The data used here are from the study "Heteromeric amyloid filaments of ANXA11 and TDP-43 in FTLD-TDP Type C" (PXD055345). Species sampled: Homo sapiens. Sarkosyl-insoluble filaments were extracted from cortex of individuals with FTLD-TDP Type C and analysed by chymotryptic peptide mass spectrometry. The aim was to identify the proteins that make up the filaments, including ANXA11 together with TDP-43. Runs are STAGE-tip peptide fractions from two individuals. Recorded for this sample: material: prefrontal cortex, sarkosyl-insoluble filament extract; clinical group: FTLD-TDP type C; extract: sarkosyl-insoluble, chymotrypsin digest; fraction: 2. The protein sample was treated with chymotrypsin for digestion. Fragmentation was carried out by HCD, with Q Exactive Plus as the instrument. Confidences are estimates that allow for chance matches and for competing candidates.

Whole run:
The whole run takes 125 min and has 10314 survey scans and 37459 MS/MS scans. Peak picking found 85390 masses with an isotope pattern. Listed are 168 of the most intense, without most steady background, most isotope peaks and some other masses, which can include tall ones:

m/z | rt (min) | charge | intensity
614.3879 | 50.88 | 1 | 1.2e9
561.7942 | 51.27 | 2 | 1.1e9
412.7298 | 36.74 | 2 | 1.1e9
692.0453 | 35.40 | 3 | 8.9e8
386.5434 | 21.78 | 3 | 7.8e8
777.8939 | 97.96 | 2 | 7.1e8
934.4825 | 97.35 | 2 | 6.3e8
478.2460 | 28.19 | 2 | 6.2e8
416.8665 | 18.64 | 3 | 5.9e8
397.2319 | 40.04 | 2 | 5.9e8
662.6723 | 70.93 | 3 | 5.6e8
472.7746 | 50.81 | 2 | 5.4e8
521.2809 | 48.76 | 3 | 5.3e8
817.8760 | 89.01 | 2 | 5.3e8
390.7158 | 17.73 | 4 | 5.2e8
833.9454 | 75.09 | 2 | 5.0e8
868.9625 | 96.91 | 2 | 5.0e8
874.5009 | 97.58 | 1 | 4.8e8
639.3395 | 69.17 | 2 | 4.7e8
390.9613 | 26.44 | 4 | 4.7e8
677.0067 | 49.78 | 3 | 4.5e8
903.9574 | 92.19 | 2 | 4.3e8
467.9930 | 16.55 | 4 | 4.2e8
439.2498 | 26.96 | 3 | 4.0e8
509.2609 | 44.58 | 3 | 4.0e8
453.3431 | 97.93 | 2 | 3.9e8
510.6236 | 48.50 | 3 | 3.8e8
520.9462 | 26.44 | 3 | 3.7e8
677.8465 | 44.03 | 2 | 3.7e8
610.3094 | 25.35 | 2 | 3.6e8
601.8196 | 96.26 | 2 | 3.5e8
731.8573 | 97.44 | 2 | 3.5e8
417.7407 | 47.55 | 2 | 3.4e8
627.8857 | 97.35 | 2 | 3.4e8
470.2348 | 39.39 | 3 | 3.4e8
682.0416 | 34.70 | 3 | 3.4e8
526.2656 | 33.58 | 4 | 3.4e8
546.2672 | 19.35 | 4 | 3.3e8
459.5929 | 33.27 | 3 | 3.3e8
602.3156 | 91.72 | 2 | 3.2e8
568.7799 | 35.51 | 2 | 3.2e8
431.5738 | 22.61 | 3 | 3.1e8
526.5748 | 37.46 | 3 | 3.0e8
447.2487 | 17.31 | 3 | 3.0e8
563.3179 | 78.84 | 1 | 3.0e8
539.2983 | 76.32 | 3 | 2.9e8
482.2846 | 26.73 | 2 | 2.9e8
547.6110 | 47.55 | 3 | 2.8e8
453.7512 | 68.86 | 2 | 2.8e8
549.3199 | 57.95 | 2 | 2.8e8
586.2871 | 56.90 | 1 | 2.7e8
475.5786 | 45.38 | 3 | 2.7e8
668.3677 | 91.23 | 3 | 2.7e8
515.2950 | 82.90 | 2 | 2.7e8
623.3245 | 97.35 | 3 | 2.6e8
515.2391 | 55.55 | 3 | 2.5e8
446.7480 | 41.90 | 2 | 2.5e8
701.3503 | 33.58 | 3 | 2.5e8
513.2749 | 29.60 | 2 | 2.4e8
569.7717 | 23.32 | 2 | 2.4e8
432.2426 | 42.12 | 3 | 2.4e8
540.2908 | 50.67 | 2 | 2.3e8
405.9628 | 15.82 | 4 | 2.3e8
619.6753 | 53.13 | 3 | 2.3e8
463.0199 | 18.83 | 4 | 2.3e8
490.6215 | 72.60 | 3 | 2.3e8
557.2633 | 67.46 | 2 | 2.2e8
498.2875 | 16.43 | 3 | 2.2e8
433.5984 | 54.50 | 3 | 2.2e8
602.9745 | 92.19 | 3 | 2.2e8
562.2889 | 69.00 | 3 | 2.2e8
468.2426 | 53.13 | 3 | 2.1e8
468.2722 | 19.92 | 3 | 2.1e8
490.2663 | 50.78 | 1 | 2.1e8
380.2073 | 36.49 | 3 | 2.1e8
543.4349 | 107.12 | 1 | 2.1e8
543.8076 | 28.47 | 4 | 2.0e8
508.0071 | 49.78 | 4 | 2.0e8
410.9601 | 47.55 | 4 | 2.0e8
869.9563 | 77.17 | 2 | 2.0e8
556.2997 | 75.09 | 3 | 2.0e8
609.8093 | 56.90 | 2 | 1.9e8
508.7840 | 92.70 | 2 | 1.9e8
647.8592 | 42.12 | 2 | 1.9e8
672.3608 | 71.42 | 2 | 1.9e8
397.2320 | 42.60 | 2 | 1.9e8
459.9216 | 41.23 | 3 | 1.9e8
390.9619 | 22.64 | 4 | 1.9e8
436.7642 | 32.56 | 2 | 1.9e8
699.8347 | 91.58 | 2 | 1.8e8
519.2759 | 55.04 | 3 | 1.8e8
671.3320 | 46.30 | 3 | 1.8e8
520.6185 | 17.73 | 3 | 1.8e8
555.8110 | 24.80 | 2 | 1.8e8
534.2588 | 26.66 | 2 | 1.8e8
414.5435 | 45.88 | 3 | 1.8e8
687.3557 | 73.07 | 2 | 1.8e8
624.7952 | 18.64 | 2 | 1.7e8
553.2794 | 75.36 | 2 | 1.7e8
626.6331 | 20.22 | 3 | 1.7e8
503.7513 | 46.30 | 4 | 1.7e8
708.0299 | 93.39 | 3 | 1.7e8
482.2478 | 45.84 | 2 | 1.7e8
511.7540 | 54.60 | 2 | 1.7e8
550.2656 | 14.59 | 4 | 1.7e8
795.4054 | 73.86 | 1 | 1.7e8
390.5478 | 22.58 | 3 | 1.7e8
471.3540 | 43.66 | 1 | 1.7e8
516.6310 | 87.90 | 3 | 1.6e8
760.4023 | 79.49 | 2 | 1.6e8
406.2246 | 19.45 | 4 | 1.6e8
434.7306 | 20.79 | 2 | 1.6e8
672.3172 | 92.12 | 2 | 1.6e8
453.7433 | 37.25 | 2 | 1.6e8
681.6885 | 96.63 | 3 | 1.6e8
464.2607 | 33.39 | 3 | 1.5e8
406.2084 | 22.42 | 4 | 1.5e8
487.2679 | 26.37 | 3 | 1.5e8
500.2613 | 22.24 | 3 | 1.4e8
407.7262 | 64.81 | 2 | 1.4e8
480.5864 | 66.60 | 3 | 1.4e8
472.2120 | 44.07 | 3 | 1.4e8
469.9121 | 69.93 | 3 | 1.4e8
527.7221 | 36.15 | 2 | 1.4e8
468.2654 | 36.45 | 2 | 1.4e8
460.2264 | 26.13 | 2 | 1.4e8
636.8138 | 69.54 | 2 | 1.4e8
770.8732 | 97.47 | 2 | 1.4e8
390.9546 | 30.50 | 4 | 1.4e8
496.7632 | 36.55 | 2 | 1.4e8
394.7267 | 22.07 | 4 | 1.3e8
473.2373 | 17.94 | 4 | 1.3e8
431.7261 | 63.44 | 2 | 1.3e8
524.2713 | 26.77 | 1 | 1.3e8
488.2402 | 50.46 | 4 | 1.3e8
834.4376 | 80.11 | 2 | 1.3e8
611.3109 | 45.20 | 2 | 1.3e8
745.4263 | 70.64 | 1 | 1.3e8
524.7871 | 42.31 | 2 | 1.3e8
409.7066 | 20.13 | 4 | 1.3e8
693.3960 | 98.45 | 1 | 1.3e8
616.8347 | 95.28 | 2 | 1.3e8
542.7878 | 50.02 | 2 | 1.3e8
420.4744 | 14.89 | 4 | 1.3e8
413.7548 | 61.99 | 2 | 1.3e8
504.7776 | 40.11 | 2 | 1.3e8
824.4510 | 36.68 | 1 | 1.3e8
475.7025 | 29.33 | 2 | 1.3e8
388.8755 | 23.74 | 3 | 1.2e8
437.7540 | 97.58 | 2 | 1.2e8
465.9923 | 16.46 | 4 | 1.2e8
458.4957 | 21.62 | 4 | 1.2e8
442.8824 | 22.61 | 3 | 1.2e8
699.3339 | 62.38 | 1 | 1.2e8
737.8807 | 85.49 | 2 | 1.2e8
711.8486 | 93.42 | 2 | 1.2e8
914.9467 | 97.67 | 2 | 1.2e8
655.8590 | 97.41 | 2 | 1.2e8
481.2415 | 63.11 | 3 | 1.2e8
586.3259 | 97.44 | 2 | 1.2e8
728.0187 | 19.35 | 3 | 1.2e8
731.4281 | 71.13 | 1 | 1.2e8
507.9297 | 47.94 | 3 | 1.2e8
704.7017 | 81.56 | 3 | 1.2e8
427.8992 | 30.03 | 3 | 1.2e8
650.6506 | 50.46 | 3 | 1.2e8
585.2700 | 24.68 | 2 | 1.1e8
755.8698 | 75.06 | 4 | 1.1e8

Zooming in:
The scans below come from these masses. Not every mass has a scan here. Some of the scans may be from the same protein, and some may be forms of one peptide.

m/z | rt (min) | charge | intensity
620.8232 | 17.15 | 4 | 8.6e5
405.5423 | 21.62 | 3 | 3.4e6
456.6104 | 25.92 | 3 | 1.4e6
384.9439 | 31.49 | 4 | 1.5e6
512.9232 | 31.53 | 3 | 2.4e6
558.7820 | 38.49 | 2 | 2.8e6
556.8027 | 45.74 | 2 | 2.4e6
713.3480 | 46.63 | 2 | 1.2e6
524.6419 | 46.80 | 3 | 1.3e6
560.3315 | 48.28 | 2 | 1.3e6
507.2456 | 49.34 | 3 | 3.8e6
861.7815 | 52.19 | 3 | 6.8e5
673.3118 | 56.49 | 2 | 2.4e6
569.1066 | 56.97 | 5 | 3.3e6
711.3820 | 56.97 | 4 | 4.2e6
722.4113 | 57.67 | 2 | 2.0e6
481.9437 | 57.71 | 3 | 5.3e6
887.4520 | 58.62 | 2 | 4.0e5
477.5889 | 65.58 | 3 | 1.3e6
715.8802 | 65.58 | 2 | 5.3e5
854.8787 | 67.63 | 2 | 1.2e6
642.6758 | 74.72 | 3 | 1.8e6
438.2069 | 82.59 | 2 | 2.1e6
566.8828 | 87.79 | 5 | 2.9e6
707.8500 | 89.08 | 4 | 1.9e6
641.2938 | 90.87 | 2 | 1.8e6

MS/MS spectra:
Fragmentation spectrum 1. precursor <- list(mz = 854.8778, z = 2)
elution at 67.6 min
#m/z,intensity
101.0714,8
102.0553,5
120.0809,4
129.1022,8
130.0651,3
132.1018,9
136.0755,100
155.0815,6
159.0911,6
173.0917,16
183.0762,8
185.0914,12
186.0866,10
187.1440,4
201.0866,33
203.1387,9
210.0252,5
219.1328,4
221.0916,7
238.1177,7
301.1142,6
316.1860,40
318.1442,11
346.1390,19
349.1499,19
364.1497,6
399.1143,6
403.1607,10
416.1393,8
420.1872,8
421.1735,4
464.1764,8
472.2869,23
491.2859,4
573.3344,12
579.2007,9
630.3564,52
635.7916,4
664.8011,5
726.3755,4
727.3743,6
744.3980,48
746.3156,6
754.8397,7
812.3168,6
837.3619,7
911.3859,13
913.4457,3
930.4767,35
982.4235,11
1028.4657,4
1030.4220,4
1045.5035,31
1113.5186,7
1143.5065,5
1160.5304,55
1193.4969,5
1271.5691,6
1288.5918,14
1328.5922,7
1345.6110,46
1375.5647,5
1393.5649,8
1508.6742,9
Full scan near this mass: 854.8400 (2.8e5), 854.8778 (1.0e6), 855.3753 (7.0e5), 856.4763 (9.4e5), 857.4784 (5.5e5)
What it could be:
1. EAYGQDDWNGTRPSL (99%)
Source protein: KH domain-containing, RNA-binding, signal transduction-associated protein 1 (KHDRBS1, Q07666)
Ions assigned: 136.08 -> Y immonium, 1160.53 -> y10, 630.36 -> y6, 744.40 -> y7, 1345.61 -> y12, 316.19 -> y3, 930.48 -> y8, 201.09 -> b2, 1045.50 -> y9, 472.29 -> y4, 346.14 -> b3-H2O, 349.15 -> internal YGQ, 173.09 -> a2, 1288.59 -> y11, 185.09 -> internal PS, 573.33 -> y5, 186.09 -> internal GQ, 403.16 -> b4-H2O, 132.10 -> y1, 1508.67 -> y13, 416.14 -> internal GQDD, 464.18 -> internal YGQD, 420.19 -> internal AYGQ, 1393.56 -> b12, 101.07 -> Q immonium, 183.08 -> b2-H2O, 754.84 -> y13²⁺, 221.09 -> internal YG, 1328.59 -> y12-NH3, 727.37 -> y7-NH3, 364.15 -> b3, 159.09 -> W immonium, 1271.57 -> y11-NH3, 301.11 -> internal GQD, 664.80 -> y12-NH3²⁺, 1143.51 -> y10-NH3, 102.06 -> a1, 1375.56 -> b12-H2O, 219.13 -> y2, 635.79 -> y11-H2O²⁺, 421.17 -> b4, 913.45 -> y8-NH3

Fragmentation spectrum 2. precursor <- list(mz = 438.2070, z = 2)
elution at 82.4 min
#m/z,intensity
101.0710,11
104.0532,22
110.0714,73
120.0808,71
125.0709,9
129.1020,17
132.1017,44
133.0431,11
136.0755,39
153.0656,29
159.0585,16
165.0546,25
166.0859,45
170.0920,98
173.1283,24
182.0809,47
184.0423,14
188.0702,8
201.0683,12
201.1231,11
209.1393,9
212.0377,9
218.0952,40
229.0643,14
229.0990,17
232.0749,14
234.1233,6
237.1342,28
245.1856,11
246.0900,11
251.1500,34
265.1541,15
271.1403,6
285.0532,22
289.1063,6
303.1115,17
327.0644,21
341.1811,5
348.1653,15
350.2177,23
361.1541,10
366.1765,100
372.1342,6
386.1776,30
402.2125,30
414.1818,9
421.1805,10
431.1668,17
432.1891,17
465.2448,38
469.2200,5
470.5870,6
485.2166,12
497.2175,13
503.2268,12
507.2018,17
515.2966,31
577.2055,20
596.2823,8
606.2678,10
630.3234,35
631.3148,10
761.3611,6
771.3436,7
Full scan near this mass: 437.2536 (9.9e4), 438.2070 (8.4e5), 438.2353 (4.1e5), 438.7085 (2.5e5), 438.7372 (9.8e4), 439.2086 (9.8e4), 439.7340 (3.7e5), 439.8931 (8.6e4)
What it could be:
1. NMDLHVF (99%)
Source protein: KH domain-containing, RNA-binding, signal transduction-associated protein 1 (KHDRBS1, Q07666)
Ions assigned: 366.18 -> internal DLH, 110.07 -> H immonium, 120.08 -> F immonium, 166.09 -> y1, 218.10 -> a2, 465.24 -> internal DLHV, 630.32 -> y5, 515.30 -> y4, 402.21 -> y3, 350.22 -> internal LHV, 104.05 -> M immonium, 265.15 -> y2, 229.06 -> b2-NH3, 497.22 -> internal MDLH, 246.09 -> b2, 761.36 -> y6

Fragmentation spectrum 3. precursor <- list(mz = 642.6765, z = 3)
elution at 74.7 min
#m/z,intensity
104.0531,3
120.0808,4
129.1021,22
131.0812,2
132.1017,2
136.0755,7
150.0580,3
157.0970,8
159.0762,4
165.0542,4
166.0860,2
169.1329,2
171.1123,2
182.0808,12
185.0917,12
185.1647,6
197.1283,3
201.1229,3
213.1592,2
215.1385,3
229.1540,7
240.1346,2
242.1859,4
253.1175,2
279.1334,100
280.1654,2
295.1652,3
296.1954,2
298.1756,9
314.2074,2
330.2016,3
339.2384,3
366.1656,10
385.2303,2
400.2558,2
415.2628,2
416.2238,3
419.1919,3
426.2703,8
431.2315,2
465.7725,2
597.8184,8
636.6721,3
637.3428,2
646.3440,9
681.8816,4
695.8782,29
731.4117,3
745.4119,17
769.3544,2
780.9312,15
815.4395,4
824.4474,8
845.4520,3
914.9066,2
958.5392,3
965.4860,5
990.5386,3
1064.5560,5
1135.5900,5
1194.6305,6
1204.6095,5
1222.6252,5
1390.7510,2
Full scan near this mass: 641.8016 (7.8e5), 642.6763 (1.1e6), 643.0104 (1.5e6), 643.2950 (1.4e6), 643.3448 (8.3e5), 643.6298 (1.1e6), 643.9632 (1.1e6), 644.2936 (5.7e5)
What it could be:
1. SPLKPPRMDTAPVVASPY (99%)
Source protein: Zinc finger matrin-type protein 4 (ZMAT4, Q9H898)
Ions assigned: 279.13 -> y2, 695.88 -> b13²⁺, 745.41 -> b14²⁺, 780.93 -> b15²⁺, 185.09 -> b2, 182.08 -> y1, 366.17 -> y3, 298.18 -> b3, 646.34 -> b12²⁺, 157.10 -> a2, 597.82 -> b11²⁺, 426.27 -> b4, 824.45 -> b16²⁺, 136.08 -> Y immonium, 1194.63 -> b11, 815.44 -> b16-H2O²⁺, 242.19 -> internal LK, 159.08 -> internal AS, 197.13 -> internal PV, 339.24 -> internal PLK, 104.05 -> M immonium, 419.19 -> y4-H2O, 636.67 -> parent-H2O³⁺, 637.34 -> b12-H2O²⁺, 296.20 -> internal PVV, 169.13 -> internal PV-CO, 280.17 -> b3-H2O, 1390.75 -> b13, 171.11 -> internal VA, 131.08 -> internal AS-CO

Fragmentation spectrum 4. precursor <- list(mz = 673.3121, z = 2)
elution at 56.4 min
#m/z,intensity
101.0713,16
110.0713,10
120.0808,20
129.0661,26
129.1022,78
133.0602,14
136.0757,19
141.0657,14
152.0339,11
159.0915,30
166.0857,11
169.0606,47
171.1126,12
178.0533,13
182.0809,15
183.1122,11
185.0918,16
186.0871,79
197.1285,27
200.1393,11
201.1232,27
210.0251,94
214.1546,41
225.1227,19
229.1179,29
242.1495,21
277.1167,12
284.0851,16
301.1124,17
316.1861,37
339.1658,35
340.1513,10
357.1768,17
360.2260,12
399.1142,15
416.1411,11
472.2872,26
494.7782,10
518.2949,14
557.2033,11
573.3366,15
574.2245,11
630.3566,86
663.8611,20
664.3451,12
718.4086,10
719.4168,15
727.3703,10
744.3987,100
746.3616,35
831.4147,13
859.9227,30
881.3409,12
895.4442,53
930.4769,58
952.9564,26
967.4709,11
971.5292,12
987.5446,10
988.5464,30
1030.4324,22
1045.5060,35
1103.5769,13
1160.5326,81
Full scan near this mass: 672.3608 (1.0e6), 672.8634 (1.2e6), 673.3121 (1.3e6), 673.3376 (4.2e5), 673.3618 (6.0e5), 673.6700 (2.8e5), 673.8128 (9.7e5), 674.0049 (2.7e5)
Compared with scan 1, this peptide measures about 363.13 Da lighter. Shared peaks include that scan's y3, y4, y5, y6, y7, y8, y9 and y10. Shifted by that mass: scan 1's b12 to 1030.43 (b9 here).
What it could be:
1. GQDDWNGTRPSL (99%)
Source protein: KH domain-containing, RNA-binding, signal transduction-associated protein 1 (KHDRBS1, Q07666)
Ions assigned: 744.40 -> y7, 630.36 -> y6, 1160.53 -> y10, 186.09 -> b2, 930.48 -> y8, 169.06 -> b2-NH3, 316.19 -> y3, 1045.51 -> y9, 159.09 -> W immonium, 201.12 -> y2-H2O, 472.29 -> y4, 1030.43 -> b9, 301.11 -> b3, 284.09 -> b3-NH3, 101.07 -> Q immonium, 185.09 -> internal PS, 573.34 -> y5, 399.11 -> b4-NH3, 416.14 -> b4, 727.37 -> y7-NH3

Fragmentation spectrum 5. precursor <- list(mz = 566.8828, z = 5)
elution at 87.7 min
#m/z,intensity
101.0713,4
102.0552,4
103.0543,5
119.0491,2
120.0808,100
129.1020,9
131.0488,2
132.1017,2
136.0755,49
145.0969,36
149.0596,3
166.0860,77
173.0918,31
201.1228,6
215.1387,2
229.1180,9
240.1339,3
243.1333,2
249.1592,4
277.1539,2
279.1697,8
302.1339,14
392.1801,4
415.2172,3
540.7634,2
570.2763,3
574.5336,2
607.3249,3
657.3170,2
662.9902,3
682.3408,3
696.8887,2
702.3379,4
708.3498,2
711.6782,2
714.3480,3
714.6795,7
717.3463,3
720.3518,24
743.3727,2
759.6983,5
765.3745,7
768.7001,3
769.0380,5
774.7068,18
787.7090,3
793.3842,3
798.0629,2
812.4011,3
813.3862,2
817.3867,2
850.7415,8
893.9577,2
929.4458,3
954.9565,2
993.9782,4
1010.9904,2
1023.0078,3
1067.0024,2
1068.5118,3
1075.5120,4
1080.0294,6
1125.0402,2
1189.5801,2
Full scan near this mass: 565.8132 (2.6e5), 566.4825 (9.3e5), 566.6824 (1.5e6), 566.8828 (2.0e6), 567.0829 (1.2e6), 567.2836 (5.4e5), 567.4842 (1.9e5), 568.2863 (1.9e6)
What it could be:
1. TAEIEKIQKGDSKKDDEENYLDLF picked at isotope +2 (90%)
Source protein: KH domain-containing, RNA-binding, signal transduction-associated protein 1 (KHDRBS1, Q07666)
Ions assigned: 120.08 -> F immonium, 166.09 -> y1, 136.08 -> Y immonium, 145.10 -> a2, 173.09 -> b2, 720.35 -> b19³⁺, 774.71 -> b20³⁺, 302.13 -> b3, 229.12 -> internal LD, 279.17 -> y2, 850.74 -> b22³⁺, 201.12 -> internal LD-CO, 1080.03 -> b19²⁺, 392.18 -> internal YLD, 102.06 -> E immonium, 249.16 -> internal YL-CO, 101.07 -> Q immonium, 607.32 -> b11²⁺, 1023.01 -> b18²⁺, 682.34 -> b18³⁺, 415.22 -> b4, 812.40 -> b21³⁺, 243.13 -> internal EI, 893.96 -> b16²⁺, 277.15 -> internal YL, 215.14 -> internal EI-CO

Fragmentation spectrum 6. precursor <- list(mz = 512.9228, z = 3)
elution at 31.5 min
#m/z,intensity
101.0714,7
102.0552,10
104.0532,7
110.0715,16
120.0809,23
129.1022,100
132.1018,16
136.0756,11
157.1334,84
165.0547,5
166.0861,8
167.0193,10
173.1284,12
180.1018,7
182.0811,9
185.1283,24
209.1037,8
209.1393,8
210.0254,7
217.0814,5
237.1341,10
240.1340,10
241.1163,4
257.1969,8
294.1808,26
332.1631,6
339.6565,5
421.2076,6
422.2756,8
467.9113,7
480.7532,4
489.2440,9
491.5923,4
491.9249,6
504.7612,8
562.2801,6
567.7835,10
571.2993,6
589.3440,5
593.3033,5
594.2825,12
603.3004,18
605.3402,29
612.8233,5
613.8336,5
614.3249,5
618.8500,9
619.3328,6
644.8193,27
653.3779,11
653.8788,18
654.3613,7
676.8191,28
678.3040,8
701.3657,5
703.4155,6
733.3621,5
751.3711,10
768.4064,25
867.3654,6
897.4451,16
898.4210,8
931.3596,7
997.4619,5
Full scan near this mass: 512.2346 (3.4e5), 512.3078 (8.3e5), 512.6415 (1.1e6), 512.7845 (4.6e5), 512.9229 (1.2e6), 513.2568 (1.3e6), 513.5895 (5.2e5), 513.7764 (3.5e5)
What it could be:
1. ALM[+15.9949]AHAM[+15.9949]EEVKKF (99%)
Source protein: KH domain-containing, RNA-binding, signal transduction-associated protein 1 (KHDRBS1, Q07666)
Ions assigned: 157.13 -> a2, 676.82 -> y11²⁺, 644.82 -> y11-CH4SO²⁺, 294.18 -> y2, 185.13 -> b2, 120.08 -> F immonium, 603.30 -> y10²⁺, 110.07 -> H immonium, 567.78 -> y9²⁺, 102.06 -> E immonium, 489.24 -> y12³⁺, 422.28 -> y3, 166.09 -> y1, 104.05 -> M immonium, 571.30 -> y10-CH4SO²⁺, 491.92 -> parent-CH4SO³⁺ 13C, 332.16 -> b3, 701.37 -> y12-CH4SO²⁺, 733.36 -> y12²⁺, 491.59 -> parent-CH4SO³⁺

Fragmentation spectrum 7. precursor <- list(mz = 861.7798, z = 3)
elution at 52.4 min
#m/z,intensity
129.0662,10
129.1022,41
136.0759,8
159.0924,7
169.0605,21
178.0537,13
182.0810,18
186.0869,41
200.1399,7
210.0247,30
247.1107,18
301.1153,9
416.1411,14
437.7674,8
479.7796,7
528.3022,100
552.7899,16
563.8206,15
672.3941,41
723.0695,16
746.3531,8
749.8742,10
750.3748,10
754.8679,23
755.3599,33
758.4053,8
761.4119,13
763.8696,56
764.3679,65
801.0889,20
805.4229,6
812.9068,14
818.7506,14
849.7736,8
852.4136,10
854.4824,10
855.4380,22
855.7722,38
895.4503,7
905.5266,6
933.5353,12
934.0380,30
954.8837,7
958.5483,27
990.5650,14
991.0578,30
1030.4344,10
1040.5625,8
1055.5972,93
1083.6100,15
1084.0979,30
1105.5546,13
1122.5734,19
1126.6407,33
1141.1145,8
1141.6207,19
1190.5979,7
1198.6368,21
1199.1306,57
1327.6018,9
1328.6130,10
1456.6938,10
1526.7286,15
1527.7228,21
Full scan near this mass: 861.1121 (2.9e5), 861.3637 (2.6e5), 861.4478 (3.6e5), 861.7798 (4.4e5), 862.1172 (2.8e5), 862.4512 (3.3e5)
What it could be:
1. GQDDWNGTRPSLKAPPARPVKGAY picked at isotope +2 (90%)
Source protein: KH domain-containing, RNA-binding, signal transduction-associated protein 1 (KHDRBS1, Q07666)
Ions assigned: 528.30 -> y10²⁺, 1055.60 -> y10, 764.37 -> b14²⁺ 13C, 1199.13 -> y22²⁺ 13C, 763.87 -> b14²⁺, 186.09 -> b2, 855.77 -> parent-NH3³⁺ 13C, 755.36 -> b14-NH3²⁺, 1126.64 -> y11, 991.06 -> y19²⁺ 13C, 934.04 -> y18²⁺ 13C, 958.55 -> y9, 754.87 -> b14-H2O²⁺, 855.44 -> parent-NH3³⁺, 1198.64 -> y22²⁺, 1527.72 -> b14 13C, 169.06 -> b2-NH3, 1141.62 -> y21²⁺ 13C, 182.08 -> y1, 563.82 -> y11²⁺, 1526.73 -> b14, 1083.61 -> y20²⁺, 990.57 -> y19²⁺, 416.14 -> b4, 933.54 -> y18²⁺, 1030.43 -> b9, 129.07 -> internal GA, 1328.61 -> b12 13C, 852.41 -> b16-NH3²⁺, 301.12 -> b3, 1327.60 -> b12, 136.08 -> Y immonium, 1141.11 -> y21²⁺, 479.78 -> y9²⁺, 200.14 -> internal KA, 159.09 -> W immonium

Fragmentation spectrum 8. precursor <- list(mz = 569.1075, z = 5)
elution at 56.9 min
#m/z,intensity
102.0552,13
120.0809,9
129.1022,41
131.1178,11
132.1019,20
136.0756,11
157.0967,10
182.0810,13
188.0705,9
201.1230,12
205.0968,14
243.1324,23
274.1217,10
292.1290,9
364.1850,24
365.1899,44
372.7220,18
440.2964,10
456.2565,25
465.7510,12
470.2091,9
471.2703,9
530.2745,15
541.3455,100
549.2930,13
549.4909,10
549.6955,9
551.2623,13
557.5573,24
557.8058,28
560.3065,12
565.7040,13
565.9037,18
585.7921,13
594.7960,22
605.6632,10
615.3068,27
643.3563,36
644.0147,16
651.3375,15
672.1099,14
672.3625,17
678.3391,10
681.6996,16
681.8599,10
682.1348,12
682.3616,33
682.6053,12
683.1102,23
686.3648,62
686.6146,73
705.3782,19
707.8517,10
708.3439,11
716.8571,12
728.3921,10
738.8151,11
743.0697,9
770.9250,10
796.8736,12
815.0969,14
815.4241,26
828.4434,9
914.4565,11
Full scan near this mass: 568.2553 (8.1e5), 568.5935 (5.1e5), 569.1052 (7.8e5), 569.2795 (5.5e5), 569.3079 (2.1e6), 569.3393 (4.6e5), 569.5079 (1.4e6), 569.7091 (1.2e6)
What it could be:
1. VGNKTDLADKRQITIEEGEQRAKEL (99%)
Source protein: Ras-related protein Rab-6B (RAB6B, Q9NRW1)
Ions assigned: 129.10 -> a2, 643.36 -> y16³⁺, 615.31 -> b6, 815.42 -> y21³⁺ 13C, 243.13 -> y2-H2O, 594.80 -> y10²⁺, 132.10 -> y1, 705.38 -> y18³⁺, 565.90 -> parent-NH3⁵⁺ 13C, 372.72 -> y6²⁺, 681.70 -> y17³⁺, 651.34 -> y11²⁺, 530.27 -> y9²⁺, 815.10 -> y21³⁺, 102.06 -> E immonium, 585.79 -> y10-H2O²⁺, 565.70 -> parent-NH3⁵⁺, 549.29 -> y24⁵⁺, 465.75 -> y8²⁺, 914.46 -> b9, 770.93 -> b14²⁺, 549.49 -> y24⁵⁺ 13C, 728.39 -> b7, 157.10 -> b2, 471.27 -> internal ADKR, 743.07 -> y19³⁺, 549.70 -> y24⁵⁺ 13C2

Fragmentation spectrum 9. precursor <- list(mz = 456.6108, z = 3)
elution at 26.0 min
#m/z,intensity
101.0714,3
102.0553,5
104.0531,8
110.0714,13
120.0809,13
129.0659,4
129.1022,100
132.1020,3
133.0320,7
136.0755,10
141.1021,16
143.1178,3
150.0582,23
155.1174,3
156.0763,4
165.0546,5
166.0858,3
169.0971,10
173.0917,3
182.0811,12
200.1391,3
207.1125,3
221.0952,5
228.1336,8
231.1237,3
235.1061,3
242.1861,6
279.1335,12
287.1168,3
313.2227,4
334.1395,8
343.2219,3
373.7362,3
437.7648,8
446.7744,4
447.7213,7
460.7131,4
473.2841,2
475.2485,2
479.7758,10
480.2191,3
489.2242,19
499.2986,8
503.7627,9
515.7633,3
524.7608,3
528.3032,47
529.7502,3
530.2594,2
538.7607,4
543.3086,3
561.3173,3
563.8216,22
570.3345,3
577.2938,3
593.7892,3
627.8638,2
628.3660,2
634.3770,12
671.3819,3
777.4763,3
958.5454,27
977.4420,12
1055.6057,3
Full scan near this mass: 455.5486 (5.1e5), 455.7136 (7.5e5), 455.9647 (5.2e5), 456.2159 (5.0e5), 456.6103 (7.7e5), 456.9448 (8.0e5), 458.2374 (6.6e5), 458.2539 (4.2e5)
What it could be:
1. LKAPPARPVKGAY (90%)
Source protein: KH domain-containing, RNA-binding, signal transduction-associated protein 1 (KHDRBS1, Q07666)
Ions assigned: 528.30 -> y10²⁺, 958.55 -> y9, 563.82 -> y11²⁺, 182.08 -> y1, 136.08 -> Y immonium, 479.78 -> y9²⁺, 242.19 -> b2, 313.22 -> b3, 1055.61 -> y10, 235.11 -> y2-H2O, 628.37 -> y12²⁺ 13C, 627.86 -> y12²⁺

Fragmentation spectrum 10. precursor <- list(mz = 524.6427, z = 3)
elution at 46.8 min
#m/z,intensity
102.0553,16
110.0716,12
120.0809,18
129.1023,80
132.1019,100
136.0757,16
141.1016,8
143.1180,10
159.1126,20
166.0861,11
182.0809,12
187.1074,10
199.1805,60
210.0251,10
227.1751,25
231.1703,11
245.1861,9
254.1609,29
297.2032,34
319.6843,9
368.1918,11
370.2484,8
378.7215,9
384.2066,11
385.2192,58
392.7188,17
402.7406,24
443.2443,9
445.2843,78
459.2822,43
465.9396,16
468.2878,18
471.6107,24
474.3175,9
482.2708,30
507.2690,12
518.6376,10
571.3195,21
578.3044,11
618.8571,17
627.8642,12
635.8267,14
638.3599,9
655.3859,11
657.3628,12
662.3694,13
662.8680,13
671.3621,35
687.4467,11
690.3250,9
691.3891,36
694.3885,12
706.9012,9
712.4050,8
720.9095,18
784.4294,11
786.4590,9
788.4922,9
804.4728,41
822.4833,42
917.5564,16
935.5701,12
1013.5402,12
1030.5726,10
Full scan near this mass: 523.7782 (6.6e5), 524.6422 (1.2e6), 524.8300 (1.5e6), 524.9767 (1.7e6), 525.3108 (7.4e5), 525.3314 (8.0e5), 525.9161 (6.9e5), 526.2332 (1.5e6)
What it could be:
1. KRLQEETGAKISVL (99%)
Source protein: KH domain-containing, RNA-binding, signal transduction-associated protein 1 (KHDRBS1, Q07666)
Ions assigned: 132.10 -> y1, 571.32 -> b10²⁺, 720.91 -> b13²⁺, 618.86 -> b11-H2O²⁺, 392.72 -> b6²⁺, 102.06 -> E immonium, 662.87 -> b12-NH3²⁺, 662.37 -> b12-H2O²⁺, 507.27 -> b9²⁺, 1013.54 -> b9, 627.86 -> b11²⁺, 231.17 -> y2, 384.21 -> b6-NH3²⁺, 687.45 -> y7, 784.43 -> b6, 655.39 -> b5, 518.64 -> parent-H2O³⁺, 319.68 -> b5-NH3²⁺, 443.24 -> b7²⁺, 786.46 -> parent²⁺, 638.36 -> b5-NH3, 788.49 -> y8, 712.41 -> b13-NH3²⁺

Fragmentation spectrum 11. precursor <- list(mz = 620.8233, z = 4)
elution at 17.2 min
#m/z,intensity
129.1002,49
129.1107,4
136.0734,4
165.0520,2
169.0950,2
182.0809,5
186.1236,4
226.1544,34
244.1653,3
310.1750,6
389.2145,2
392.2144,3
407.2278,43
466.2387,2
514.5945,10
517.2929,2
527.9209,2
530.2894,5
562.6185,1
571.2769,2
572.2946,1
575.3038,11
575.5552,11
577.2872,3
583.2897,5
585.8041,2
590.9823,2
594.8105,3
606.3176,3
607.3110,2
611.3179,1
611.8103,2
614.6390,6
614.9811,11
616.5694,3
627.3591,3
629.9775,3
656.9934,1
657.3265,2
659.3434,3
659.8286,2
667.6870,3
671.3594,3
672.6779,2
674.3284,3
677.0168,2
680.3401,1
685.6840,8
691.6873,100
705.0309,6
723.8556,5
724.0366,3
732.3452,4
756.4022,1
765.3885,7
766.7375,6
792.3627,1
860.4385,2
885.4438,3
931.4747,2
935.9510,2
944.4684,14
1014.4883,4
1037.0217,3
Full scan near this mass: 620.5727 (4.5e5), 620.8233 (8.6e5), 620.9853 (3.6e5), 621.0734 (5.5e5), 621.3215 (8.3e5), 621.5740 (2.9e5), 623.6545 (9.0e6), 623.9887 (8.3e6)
What it could be:
1. GKGSMRDKAKEEELRKGGDPKY picked at isotope +1 (99%)
Source protein: KH domain-containing, RNA-binding, signal transduction-associated protein 1 (KHDRBS1, Q07666)
Ions assigned: 691.69 -> b19³⁺, 407.23 -> y3, 226.15 -> internal PK, 765.39 -> y20³⁺, 310.18 -> y2, 766.74 -> b21³⁺, 182.08 -> y1, 530.29 -> b10²⁺, 723.86 -> b13²⁺, 186.12 -> b2, 136.07 -> Y immonium, 732.35 -> b7, 594.81 -> b11²⁺, 1037.02 -> b19²⁺, 724.04 -> b20³⁺, 606.32 -> y21⁴⁺, 585.80 -> b11-H2O²⁺, 860.44 -> b8, 517.29 -> y9²⁺, 931.47 -> b9, 466.24 -> b9²⁺, 169.10 -> b2-NH3, 389.21 -> y3-H2O

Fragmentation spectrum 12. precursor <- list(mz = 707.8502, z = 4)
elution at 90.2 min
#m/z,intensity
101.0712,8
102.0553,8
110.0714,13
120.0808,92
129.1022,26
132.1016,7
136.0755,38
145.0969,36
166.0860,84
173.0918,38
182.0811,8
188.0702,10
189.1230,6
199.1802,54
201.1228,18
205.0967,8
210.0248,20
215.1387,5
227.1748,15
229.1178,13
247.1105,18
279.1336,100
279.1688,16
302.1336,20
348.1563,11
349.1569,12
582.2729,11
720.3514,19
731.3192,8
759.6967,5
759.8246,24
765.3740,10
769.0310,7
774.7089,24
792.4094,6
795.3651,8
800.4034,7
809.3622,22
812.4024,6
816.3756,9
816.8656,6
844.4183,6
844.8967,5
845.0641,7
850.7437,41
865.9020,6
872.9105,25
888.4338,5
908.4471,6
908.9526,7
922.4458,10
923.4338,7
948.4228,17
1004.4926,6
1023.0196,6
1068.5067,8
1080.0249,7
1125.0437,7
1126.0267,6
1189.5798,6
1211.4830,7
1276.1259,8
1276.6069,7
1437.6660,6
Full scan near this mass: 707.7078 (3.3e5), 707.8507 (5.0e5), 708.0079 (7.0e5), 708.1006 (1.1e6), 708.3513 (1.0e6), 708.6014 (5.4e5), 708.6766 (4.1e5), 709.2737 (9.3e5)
What it could be:
1. TAEIEKIQKGDSKKDDEENYLDLF (90%)
Source protein: KH domain-containing, RNA-binding, signal transduction-associated protein 1 (KHDRBS1, Q07666)
Ions assigned: 120.08 -> F immonium, 166.09 -> y1, 850.74 -> b22³⁺, 173.09 -> b2, 136.08 -> Y immonium, 145.10 -> a2, 774.71 -> b20³⁺, 302.13 -> b3, 720.35 -> b19³⁺, 201.12 -> internal LD-CO, 279.17 -> y2, 229.12 -> internal LD, 102.06 -> E immonium, 101.07 -> Q immonium, 1080.02 -> b19²⁺, 812.40 -> b21³⁺, 888.43 -> b23³⁺

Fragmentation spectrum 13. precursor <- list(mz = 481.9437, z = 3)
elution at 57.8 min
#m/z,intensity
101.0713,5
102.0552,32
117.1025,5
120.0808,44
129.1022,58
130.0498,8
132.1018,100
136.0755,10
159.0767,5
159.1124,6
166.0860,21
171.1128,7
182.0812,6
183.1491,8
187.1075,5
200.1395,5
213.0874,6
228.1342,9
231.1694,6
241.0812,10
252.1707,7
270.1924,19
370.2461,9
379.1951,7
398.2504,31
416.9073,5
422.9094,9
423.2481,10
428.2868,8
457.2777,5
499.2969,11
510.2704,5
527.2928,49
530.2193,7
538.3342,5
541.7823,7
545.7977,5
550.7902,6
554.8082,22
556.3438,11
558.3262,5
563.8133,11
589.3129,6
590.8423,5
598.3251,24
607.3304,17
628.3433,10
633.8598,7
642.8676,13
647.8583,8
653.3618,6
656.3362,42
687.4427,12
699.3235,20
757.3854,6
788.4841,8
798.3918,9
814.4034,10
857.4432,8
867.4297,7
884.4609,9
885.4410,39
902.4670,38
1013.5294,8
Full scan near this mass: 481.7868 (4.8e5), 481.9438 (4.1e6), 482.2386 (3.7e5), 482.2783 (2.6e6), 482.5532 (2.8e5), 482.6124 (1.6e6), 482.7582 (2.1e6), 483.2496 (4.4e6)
Against scan 10, this peptide measures about 128.10 Da lighter. Shared peaks include scan 10's y1, y2, y7 and y8. Shifted by that mass, divided by the ion's charge: scan 10's b5 to 527.29 (b4 here), b6 to 656.34 (b5 here), b7²⁺ to 379.20 (b6²⁺ here), b9 to 885.44 (b8 here), b11²⁺ to 563.81 (b10²⁺ here).
What it could be:
1. RLQEETGAKISVL (99%)
Source protein: KH domain-containing, RNA-binding, signal transduction-associated protein 1 (KHDRBS1, Q07666)
Ions assigned: 132.10 -> y1, 527.29 -> b4, 656.34 -> b5, 885.44 -> b8, 102.06 -> E immonium, 398.25 -> b3, 598.33 -> b11-H2O²⁺, 554.81 -> b10-H2O²⁺, 270.19 -> b2, 607.33 -> b11²⁺, 687.44 -> y7, 499.30 -> a4, 563.81 -> b10²⁺, 814.40 -> b7, 628.34 -> a5, 370.25 -> internal GAKI, 788.48 -> y8, 1013.53 -> b9, 857.44 -> a8, 647.86 -> b12-H2O²⁺, 428.29 -> internal KISV, 867.43 -> b8-H2O, 379.20 -> b6²⁺, 757.39 -> b6, 159.11 -> internal SV-CO, 231.17 -> y2, 200.14 -> internal AK, 101.07 -> Q immonium, 187.11 -> internal SV, 510.27 -> b4-NH3, 159.08 -> internal TG

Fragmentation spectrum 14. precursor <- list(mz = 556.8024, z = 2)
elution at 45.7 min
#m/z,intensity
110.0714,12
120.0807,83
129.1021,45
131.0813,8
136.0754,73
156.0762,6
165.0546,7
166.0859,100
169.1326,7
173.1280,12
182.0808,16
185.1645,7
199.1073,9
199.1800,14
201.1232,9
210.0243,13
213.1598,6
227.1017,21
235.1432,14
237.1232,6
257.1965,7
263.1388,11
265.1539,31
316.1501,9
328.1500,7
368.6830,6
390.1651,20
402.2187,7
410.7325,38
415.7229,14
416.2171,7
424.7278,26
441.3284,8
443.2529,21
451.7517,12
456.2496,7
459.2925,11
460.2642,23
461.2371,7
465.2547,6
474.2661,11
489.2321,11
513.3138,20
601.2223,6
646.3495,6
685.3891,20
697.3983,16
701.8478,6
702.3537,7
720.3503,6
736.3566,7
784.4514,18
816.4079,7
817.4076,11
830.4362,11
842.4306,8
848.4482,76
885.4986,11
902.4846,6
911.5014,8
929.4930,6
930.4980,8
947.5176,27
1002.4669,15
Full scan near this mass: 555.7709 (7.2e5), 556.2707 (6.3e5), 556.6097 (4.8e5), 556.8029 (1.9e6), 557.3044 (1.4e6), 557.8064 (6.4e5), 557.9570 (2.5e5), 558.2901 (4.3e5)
What it could be:
1. KKTTPEYVF (85%)
Source protein: Cytoplasmic dynein 1 intermediate chain 1 (DYNC1I1, O14576) (or a close relative)
Ions assigned: 166.09 -> y1, 120.08 -> F immonium, 848.45 -> b7, 136.08 -> Y immonium, 265.15 -> y2, 947.52 -> b8, 424.73 -> b7²⁺, 227.10 -> internal PE, 390.17 -> internal PEY, 685.39 -> b6, 415.72 -> b7-H2O²⁺, 235.14 -> internal YV-CO, 830.44 -> b7-H2O, 474.27 -> b8²⁺, 489.23 -> internal PEYV, 459.29 -> b4, 263.14 -> internal YV, 199.11 -> internal TP, 930.50 -> b8-NH3, 416.22 -> b7-NH3²⁺, 328.15 -> internal TPE, 257.20 -> b2, 465.25 -> b8-H2O²⁺

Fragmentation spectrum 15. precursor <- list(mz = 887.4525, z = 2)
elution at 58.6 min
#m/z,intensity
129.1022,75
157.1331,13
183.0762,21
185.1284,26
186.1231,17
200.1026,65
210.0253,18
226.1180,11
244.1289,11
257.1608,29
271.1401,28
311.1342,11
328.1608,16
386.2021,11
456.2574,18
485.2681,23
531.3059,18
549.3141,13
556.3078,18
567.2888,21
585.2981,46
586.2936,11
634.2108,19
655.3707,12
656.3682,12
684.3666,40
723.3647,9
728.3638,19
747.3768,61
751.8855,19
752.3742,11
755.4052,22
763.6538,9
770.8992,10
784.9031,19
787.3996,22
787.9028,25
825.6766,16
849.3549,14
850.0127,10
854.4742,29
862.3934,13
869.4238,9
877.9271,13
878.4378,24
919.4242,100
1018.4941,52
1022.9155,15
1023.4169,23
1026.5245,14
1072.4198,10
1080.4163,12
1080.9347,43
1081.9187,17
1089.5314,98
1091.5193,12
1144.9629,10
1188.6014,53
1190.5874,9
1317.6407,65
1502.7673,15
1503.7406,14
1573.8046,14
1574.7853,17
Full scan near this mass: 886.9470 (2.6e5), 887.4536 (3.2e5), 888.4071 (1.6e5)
What it could be:
1. AQAGKEVAVGDSEGRIW picked at isotope +1 (99%)
Source protein: Cytoplasmic dynein 1 intermediate chain 1 (DYNC1I1, O14576)
Ions assigned: 919.42 -> y8, 1089.53 -> y10, 1317.64 -> y12, 200.10 -> b2, 747.38 -> y6, 1188.60 -> y11, 1018.49 -> y9, 585.30 -> b6, 684.37 -> b7, 854.47 -> b9, 257.16 -> internal AGK, 271.14 -> b3, 787.90 -> y15²⁺ 13C, 878.44 -> parent-NH3²⁺, 755.41 -> b8, 787.40 -> y15²⁺, 183.08 -> b2-NH3, 567.29 -> b6-H2O, 784.90 -> b16²⁺, 751.89 -> y14²⁺, 728.36 -> b15²⁺, 531.31 -> y4, 456.26 -> b5, 186.12 -> internal GK, 328.16 -> b4, 1502.77 -> y14, 1026.52 -> b11, 1573.80 -> y15, 656.37 -> a7, 311.13 -> b4-NH3, 386.20 -> internal AGKE, 586.29 -> y11-NH3²⁺, 723.36 -> y13²⁺

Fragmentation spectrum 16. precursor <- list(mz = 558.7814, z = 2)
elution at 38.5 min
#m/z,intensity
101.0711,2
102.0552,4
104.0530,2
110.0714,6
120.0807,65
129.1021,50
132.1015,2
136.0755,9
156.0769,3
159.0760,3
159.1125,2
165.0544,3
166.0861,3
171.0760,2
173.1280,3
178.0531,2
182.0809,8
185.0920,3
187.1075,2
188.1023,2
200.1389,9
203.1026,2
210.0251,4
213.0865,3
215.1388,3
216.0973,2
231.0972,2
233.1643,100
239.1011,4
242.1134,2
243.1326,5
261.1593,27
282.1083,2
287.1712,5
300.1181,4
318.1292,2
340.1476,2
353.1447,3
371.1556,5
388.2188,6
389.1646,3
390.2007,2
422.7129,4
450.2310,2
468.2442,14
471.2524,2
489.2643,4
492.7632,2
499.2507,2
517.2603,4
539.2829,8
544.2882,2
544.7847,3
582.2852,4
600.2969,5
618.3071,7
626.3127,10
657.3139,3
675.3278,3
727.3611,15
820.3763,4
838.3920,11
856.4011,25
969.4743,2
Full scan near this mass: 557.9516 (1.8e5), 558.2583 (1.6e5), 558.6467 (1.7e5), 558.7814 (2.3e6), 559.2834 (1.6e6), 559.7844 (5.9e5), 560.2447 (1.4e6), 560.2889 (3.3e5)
What it could be:
1. FIETSAKTGY (99%)
Source protein: Ras-related protein Rab-6B (RAB6B, Q9NRW1) (or a close relative)
Ions assigned: 233.16 -> a2, 120.08 -> F immonium, 261.16 -> b2, 856.40 -> y8, 727.36 -> y7, 468.24 -> y4, 838.39 -> y8-H2O, 626.31 -> y6, 136.08 -> Y immonium, 200.14 -> internal AK, 539.28 -> y5, 182.08 -> y1, 388.22 -> internal TSAK, 287.17 -> internal SAK, 243.13 -> internal IE, 300.12 -> internal ETS-H2O, 102.06 -> E immonium, 239.10 -> y2, 389.16 -> internal ETSA, 159.08 -> internal SA, 215.14 -> internal IE-CO, 213.09 -> internal ET-H2O, 390.20 -> b3, 231.10 -> internal ET, 203.10 -> internal ET-CO, 340.15 -> y3, 318.13 -> internal ETS, 450.23 -> y4-H2O

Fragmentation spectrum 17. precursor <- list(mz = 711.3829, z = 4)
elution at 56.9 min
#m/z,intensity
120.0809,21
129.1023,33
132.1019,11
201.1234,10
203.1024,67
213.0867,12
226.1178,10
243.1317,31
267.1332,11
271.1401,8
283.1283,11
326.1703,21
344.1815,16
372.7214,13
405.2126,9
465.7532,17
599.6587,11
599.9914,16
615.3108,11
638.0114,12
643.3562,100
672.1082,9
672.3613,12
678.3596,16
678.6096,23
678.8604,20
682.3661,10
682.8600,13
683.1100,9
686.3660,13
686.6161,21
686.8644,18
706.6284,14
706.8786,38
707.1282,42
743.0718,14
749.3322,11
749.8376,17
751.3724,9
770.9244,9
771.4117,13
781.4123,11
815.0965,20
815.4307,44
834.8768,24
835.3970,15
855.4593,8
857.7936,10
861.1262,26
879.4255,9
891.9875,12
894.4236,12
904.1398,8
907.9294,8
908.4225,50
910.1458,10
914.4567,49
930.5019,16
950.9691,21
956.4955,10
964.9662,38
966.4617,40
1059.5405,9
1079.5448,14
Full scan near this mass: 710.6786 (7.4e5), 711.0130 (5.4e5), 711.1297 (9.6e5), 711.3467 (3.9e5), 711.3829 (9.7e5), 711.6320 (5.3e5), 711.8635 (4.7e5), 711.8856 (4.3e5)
What it could be:
1. VGNKTDLADKRQITIEEGEQRAKEL picked at isotope +1 (90%)
Source protein: Ras-related protein Rab-6B (RAB6B, Q9NRW1)
Ions assigned: 643.36 -> y16³⁺, 914.46 -> b9, 815.43 -> y21³⁺ 13C, 707.13 -> parent-NH3⁴⁺ 13C, 706.88 -> parent-NH3⁴⁺, 129.10 -> a2, 243.13 -> y2-H2O, 861.13 -> b23³⁺, 326.17 -> internal TIE-H2O, 686.62 -> y24⁴⁺ 13C, 815.10 -> y21³⁺, 686.86 -> y24⁴⁺ 13C2, 465.75 -> y8²⁺, 930.50 -> y8, 344.18 -> internal TIE, 706.63 -> parent-H2O⁴⁺, 743.07 -> y19³⁺, 686.37 -> y24⁴⁺, 372.72 -> y6²⁺, 638.01 -> b17³⁺, 891.99 -> b16²⁺, 672.36 -> y23⁴⁺ 13C, 132.10 -> y1, 615.31 -> b6, 781.41 -> y20³⁺, 857.79 -> y22³⁺, 672.11 -> y23⁴⁺, 1059.54 -> y9, 770.92 -> b14²⁺, 855.46 -> y7-H2O, 904.14 -> b24³⁺, 271.14 -> b3

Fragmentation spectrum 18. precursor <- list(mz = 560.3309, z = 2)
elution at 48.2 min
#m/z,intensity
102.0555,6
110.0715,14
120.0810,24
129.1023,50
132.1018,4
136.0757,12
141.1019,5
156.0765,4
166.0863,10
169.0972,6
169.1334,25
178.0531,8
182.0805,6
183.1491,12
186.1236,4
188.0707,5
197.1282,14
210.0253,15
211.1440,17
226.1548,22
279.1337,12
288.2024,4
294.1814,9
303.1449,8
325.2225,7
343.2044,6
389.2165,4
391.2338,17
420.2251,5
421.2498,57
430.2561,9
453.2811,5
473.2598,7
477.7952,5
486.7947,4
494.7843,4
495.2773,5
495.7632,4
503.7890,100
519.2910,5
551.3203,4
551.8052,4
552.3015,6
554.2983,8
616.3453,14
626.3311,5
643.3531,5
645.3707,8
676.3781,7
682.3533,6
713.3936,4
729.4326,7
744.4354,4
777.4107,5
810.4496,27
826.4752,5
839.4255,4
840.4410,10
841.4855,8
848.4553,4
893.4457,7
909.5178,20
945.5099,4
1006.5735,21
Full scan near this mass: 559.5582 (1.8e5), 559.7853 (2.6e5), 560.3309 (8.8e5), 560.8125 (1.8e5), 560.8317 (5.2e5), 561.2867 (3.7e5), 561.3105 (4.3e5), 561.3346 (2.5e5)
What it could be:
1. IPVKQYPKF (99%)
Source protein: KH domain-containing, RNA-binding, signal transduction-associated protein 1 (KHDRBS1, Q07666) (or a close relative)
Ions assigned: 503.79 -> y8²⁺, 810.45 -> y6, 169.13 -> internal PV-CO, 120.08 -> F immonium, 226.15 -> internal PK, 1006.57 -> y8, 909.52 -> y7, 391.23 -> y3, 211.14 -> b2, 197.13 -> internal PV, 616.35 -> internal PVKQY, 136.08 -> Y immonium, 183.15 -> a2, 166.09 -> y1, 294.18 -> y2, 554.30 -> y4, 325.22 -> internal PVK, 729.43 -> b6, 682.35 -> y5, 477.80 -> b8²⁺, 826.48 -> b7, 420.23 -> internal KQY, 495.28 -> y8-NH3²⁺, 519.29 -> internal VKQY, 453.28 -> internal PVKQ, 389.22 -> internal YPK, 551.32 -> parent-H2O²⁺, 713.39 -> internal PVKQYP

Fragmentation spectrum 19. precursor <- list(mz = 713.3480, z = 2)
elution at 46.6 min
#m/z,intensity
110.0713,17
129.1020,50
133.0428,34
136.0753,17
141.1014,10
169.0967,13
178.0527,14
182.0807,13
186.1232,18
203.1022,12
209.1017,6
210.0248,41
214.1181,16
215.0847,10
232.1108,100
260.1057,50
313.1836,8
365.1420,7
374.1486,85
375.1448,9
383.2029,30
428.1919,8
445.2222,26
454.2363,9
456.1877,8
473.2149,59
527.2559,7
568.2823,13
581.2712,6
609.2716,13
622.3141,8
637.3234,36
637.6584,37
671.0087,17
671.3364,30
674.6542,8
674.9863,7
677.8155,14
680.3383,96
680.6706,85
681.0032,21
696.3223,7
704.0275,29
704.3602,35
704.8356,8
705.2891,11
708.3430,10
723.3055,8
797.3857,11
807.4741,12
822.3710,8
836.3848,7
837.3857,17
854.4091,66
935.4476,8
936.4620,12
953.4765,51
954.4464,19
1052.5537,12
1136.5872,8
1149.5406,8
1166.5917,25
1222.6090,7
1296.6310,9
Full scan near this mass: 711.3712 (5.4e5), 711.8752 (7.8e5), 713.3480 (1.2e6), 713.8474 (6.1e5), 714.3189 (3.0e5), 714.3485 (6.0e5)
What it could be:
1. C[+57.0215]VNVVGTQNAHNL (99%)
Source protein: Cytoplasmic dynein 1 intermediate chain 1 (DYNC1I1, O14576) (or a close relative)
Ions assigned: 232.11 -> a2, 374.15 -> b3, 854.41 -> y8, 473.21 -> b4, 953.48 -> y9, 260.11 -> b2, 133.04 -> a1, 383.20 -> y3, 445.22 -> a4, 1166.59 -> y11, 954.45 -> b9-H2O, 186.12 -> internal VN-CO, 110.07 -> H immonium, 837.39 -> y8-NH3, 214.12 -> internal VN, 568.28 -> y5, 1052.55 -> y10, 797.39 -> y7, 454.24 -> y4, 456.19 -> b4-NH3, 704.84 -> parent-NH3²⁺, 313.18 -> internal VNV, 209.10 -> internal AH

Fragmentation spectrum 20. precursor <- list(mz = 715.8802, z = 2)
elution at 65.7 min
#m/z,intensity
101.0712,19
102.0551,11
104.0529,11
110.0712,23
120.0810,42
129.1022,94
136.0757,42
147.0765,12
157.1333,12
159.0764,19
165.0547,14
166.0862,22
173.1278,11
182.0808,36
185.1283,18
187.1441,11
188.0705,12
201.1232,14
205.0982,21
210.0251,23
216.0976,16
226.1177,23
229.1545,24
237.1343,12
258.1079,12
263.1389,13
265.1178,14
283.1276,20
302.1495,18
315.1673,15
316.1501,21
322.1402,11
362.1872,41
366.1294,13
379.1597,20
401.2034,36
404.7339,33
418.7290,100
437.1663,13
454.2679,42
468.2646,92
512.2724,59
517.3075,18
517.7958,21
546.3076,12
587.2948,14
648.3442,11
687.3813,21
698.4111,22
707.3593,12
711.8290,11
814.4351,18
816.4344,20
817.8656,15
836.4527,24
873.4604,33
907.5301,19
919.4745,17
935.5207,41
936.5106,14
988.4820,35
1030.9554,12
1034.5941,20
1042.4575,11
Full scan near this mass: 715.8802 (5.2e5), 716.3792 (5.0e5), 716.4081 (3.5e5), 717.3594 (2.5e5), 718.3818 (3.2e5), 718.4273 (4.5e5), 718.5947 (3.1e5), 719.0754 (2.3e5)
What it could be:
1. ARFHPNLVVGGTY (99%)
Source protein: Cytoplasmic dynein 1 intermediate chain 1 (DYNC1I1, O14576)
Ions assigned: 418.73 -> b7²⁺, 468.26 -> b8²⁺, 512.27 -> b4, 120.08 -> F immonium, 136.08 -> Y immonium, 935.52 -> b8, 362.19 -> b6²⁺, 182.08 -> y1, 836.45 -> b7, 110.07 -> H immonium, 517.80 -> b9²⁺, 1034.59 -> b9, 283.13 -> y2, 379.16 -> y4-H2O, 159.08 -> internal GT, 907.53 -> a8, 919.47 -> y9, 216.10 -> internal GGT, 315.17 -> internal VGGT, 265.12 -> y2-H2O, 546.31 -> b10²⁺, 707.36 -> parent-NH3²⁺, 322.14 -> y3-H2O

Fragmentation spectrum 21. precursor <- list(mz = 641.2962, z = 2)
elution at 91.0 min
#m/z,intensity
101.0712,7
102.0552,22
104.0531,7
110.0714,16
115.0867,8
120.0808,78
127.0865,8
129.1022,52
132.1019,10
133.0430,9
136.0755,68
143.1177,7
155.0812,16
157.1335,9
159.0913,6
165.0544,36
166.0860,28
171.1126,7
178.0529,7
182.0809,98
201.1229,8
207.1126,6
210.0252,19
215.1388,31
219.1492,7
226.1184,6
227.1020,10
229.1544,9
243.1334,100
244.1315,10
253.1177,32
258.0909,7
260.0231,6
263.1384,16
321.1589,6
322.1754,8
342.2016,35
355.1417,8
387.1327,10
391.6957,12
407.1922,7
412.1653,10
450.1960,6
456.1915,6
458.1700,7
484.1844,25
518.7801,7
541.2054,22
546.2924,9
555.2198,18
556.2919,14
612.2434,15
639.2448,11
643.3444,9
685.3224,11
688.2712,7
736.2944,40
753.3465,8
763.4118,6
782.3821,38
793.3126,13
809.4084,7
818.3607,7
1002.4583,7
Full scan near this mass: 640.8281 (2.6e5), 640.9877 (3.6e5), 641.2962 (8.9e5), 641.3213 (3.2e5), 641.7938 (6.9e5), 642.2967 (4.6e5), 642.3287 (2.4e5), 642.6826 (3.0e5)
What it could be:
1. IEVFGPPC[+57.0215]EAY (99%)
Source protein: KH domain-containing, RNA-binding, signal transduction-associated protein 1 (KHDRBS1, Q07666)
Ions assigned: 243.13 -> b2, 182.08 -> y1, 120.08 -> F immonium, 136.08 -> Y immonium, 736.29 -> y6, 342.20 -> b3, 253.12 -> y2, 215.14 -> a2, 484.18 -> internal PPC[+57.0215]E, 102.06 -> E immonium, 555.22 -> internal PPC[+57.0215]EA, 155.08 -> internal GP, 793.31 -> y7, 639.24 -> y5, 412.17 -> internal GPPC[+57.0215], 387.13 -> internal PC[+57.0215]E, 546.29 -> b5, 643.34 -> b6, 133.04 -> C(cam) immonium, 355.14 -> internal PPC[+57.0215], 127.09 -> internal GP-CO, 458.17 -> internal PC[+57.0215]EA, 258.09 -> internal PC[+57.0215]

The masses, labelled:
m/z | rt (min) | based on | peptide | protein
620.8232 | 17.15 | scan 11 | GKGSMRDKAKEEELRKGGDPKY picked at isotope +1 | KHDRBS1
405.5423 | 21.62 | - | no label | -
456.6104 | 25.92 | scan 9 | LKAPPARPVKGAY | KHDRBS1
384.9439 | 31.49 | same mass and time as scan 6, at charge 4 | ALM[+15.9949]AHAM[+15.9949]EEVKKF | KHDRBS1
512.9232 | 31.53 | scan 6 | ALM[+15.9949]AHAM[+15.9949]EEVKKF | KHDRBS1
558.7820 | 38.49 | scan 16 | FIETSAKTGY | RAB6B (or a close relative)
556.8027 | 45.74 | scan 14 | KKTTPEYVF | DYNC1I1 (or a close relative)
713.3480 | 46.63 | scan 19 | C[+57.0215]VNVVGTQNAHNL | DYNC1I1 (or a close relative)
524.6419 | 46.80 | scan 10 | KRLQEETGAKISVL | KHDRBS1
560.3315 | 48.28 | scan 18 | IPVKQYPKF | KHDRBS1 (or a close relative)
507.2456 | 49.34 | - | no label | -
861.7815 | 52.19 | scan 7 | GQDDWNGTRPSLKAPPARPVKGAY picked at isotope +2 | KHDRBS1
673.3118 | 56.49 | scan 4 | GQDDWNGTRPSL | KHDRBS1
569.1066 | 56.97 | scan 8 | VGNKTDLADKRQITIEEGEQRAKEL | RAB6B
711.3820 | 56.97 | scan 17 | VGNKTDLADKRQITIEEGEQRAKEL picked at isotope +1 | RAB6B
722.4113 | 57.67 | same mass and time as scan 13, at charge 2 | RLQEETGAKISVL | KHDRBS1
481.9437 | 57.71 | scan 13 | RLQEETGAKISVL | KHDRBS1
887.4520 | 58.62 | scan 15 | AQAGKEVAVGDSEGRIW picked at isotope +1 | DYNC1I1
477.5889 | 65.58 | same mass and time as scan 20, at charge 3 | ARFHPNLVVGGTY | DYNC1I1
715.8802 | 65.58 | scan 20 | ARFHPNLVVGGTY | DYNC1I1
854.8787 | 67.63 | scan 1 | EAYGQDDWNGTRPSL | KHDRBS1
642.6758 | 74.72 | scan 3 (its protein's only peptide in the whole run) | SPLKPPRMDTAPVVASPY | ZMAT4 (rests on one peptide)
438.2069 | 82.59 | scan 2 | NMDLHVF | KHDRBS1
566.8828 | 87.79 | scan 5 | TAEIEKIQKGDSKKDDEENYLDLF picked at isotope +2 | KHDRBS1
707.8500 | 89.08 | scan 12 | TAEIEKIQKGDSKKDDEENYLDLF | KHDRBS1
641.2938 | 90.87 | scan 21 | IEVFGPPC[+57.0215]EAY | KHDRBS1

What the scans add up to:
- Scans 1, 2, 4, 5, 6, 7, 9, 10, 11, 12, 13, 18 and 21: 12 peptides of KH domain-containing, RNA-binding, signal transduction-associated protein 1 (KHDRBS1, Q07666). These scans cover residues 126-149, 162-170, 185-220, 224-254 and 409-435 of its 443 residues. 1 of the peptides could also come from a close relative.
- Scans 8, 16 and 17: 2 peptides of Ras-related protein Rab-6B (RAB6B, Q9NRW1). These scans cover residues 124-148 and 152-161 of its 208 residues. 1 of the peptides could also come from a close relative.
- Scans 14, 15, 19 and 20: 4 peptides of Cytoplasmic dynein 1 intermediate chain 1 (DYNC1I1, O14576). These scans cover residues 329-337, 349-361, 394-406 and 587-603 of its 645 residues. 2 of the peptides could also come from a close relative.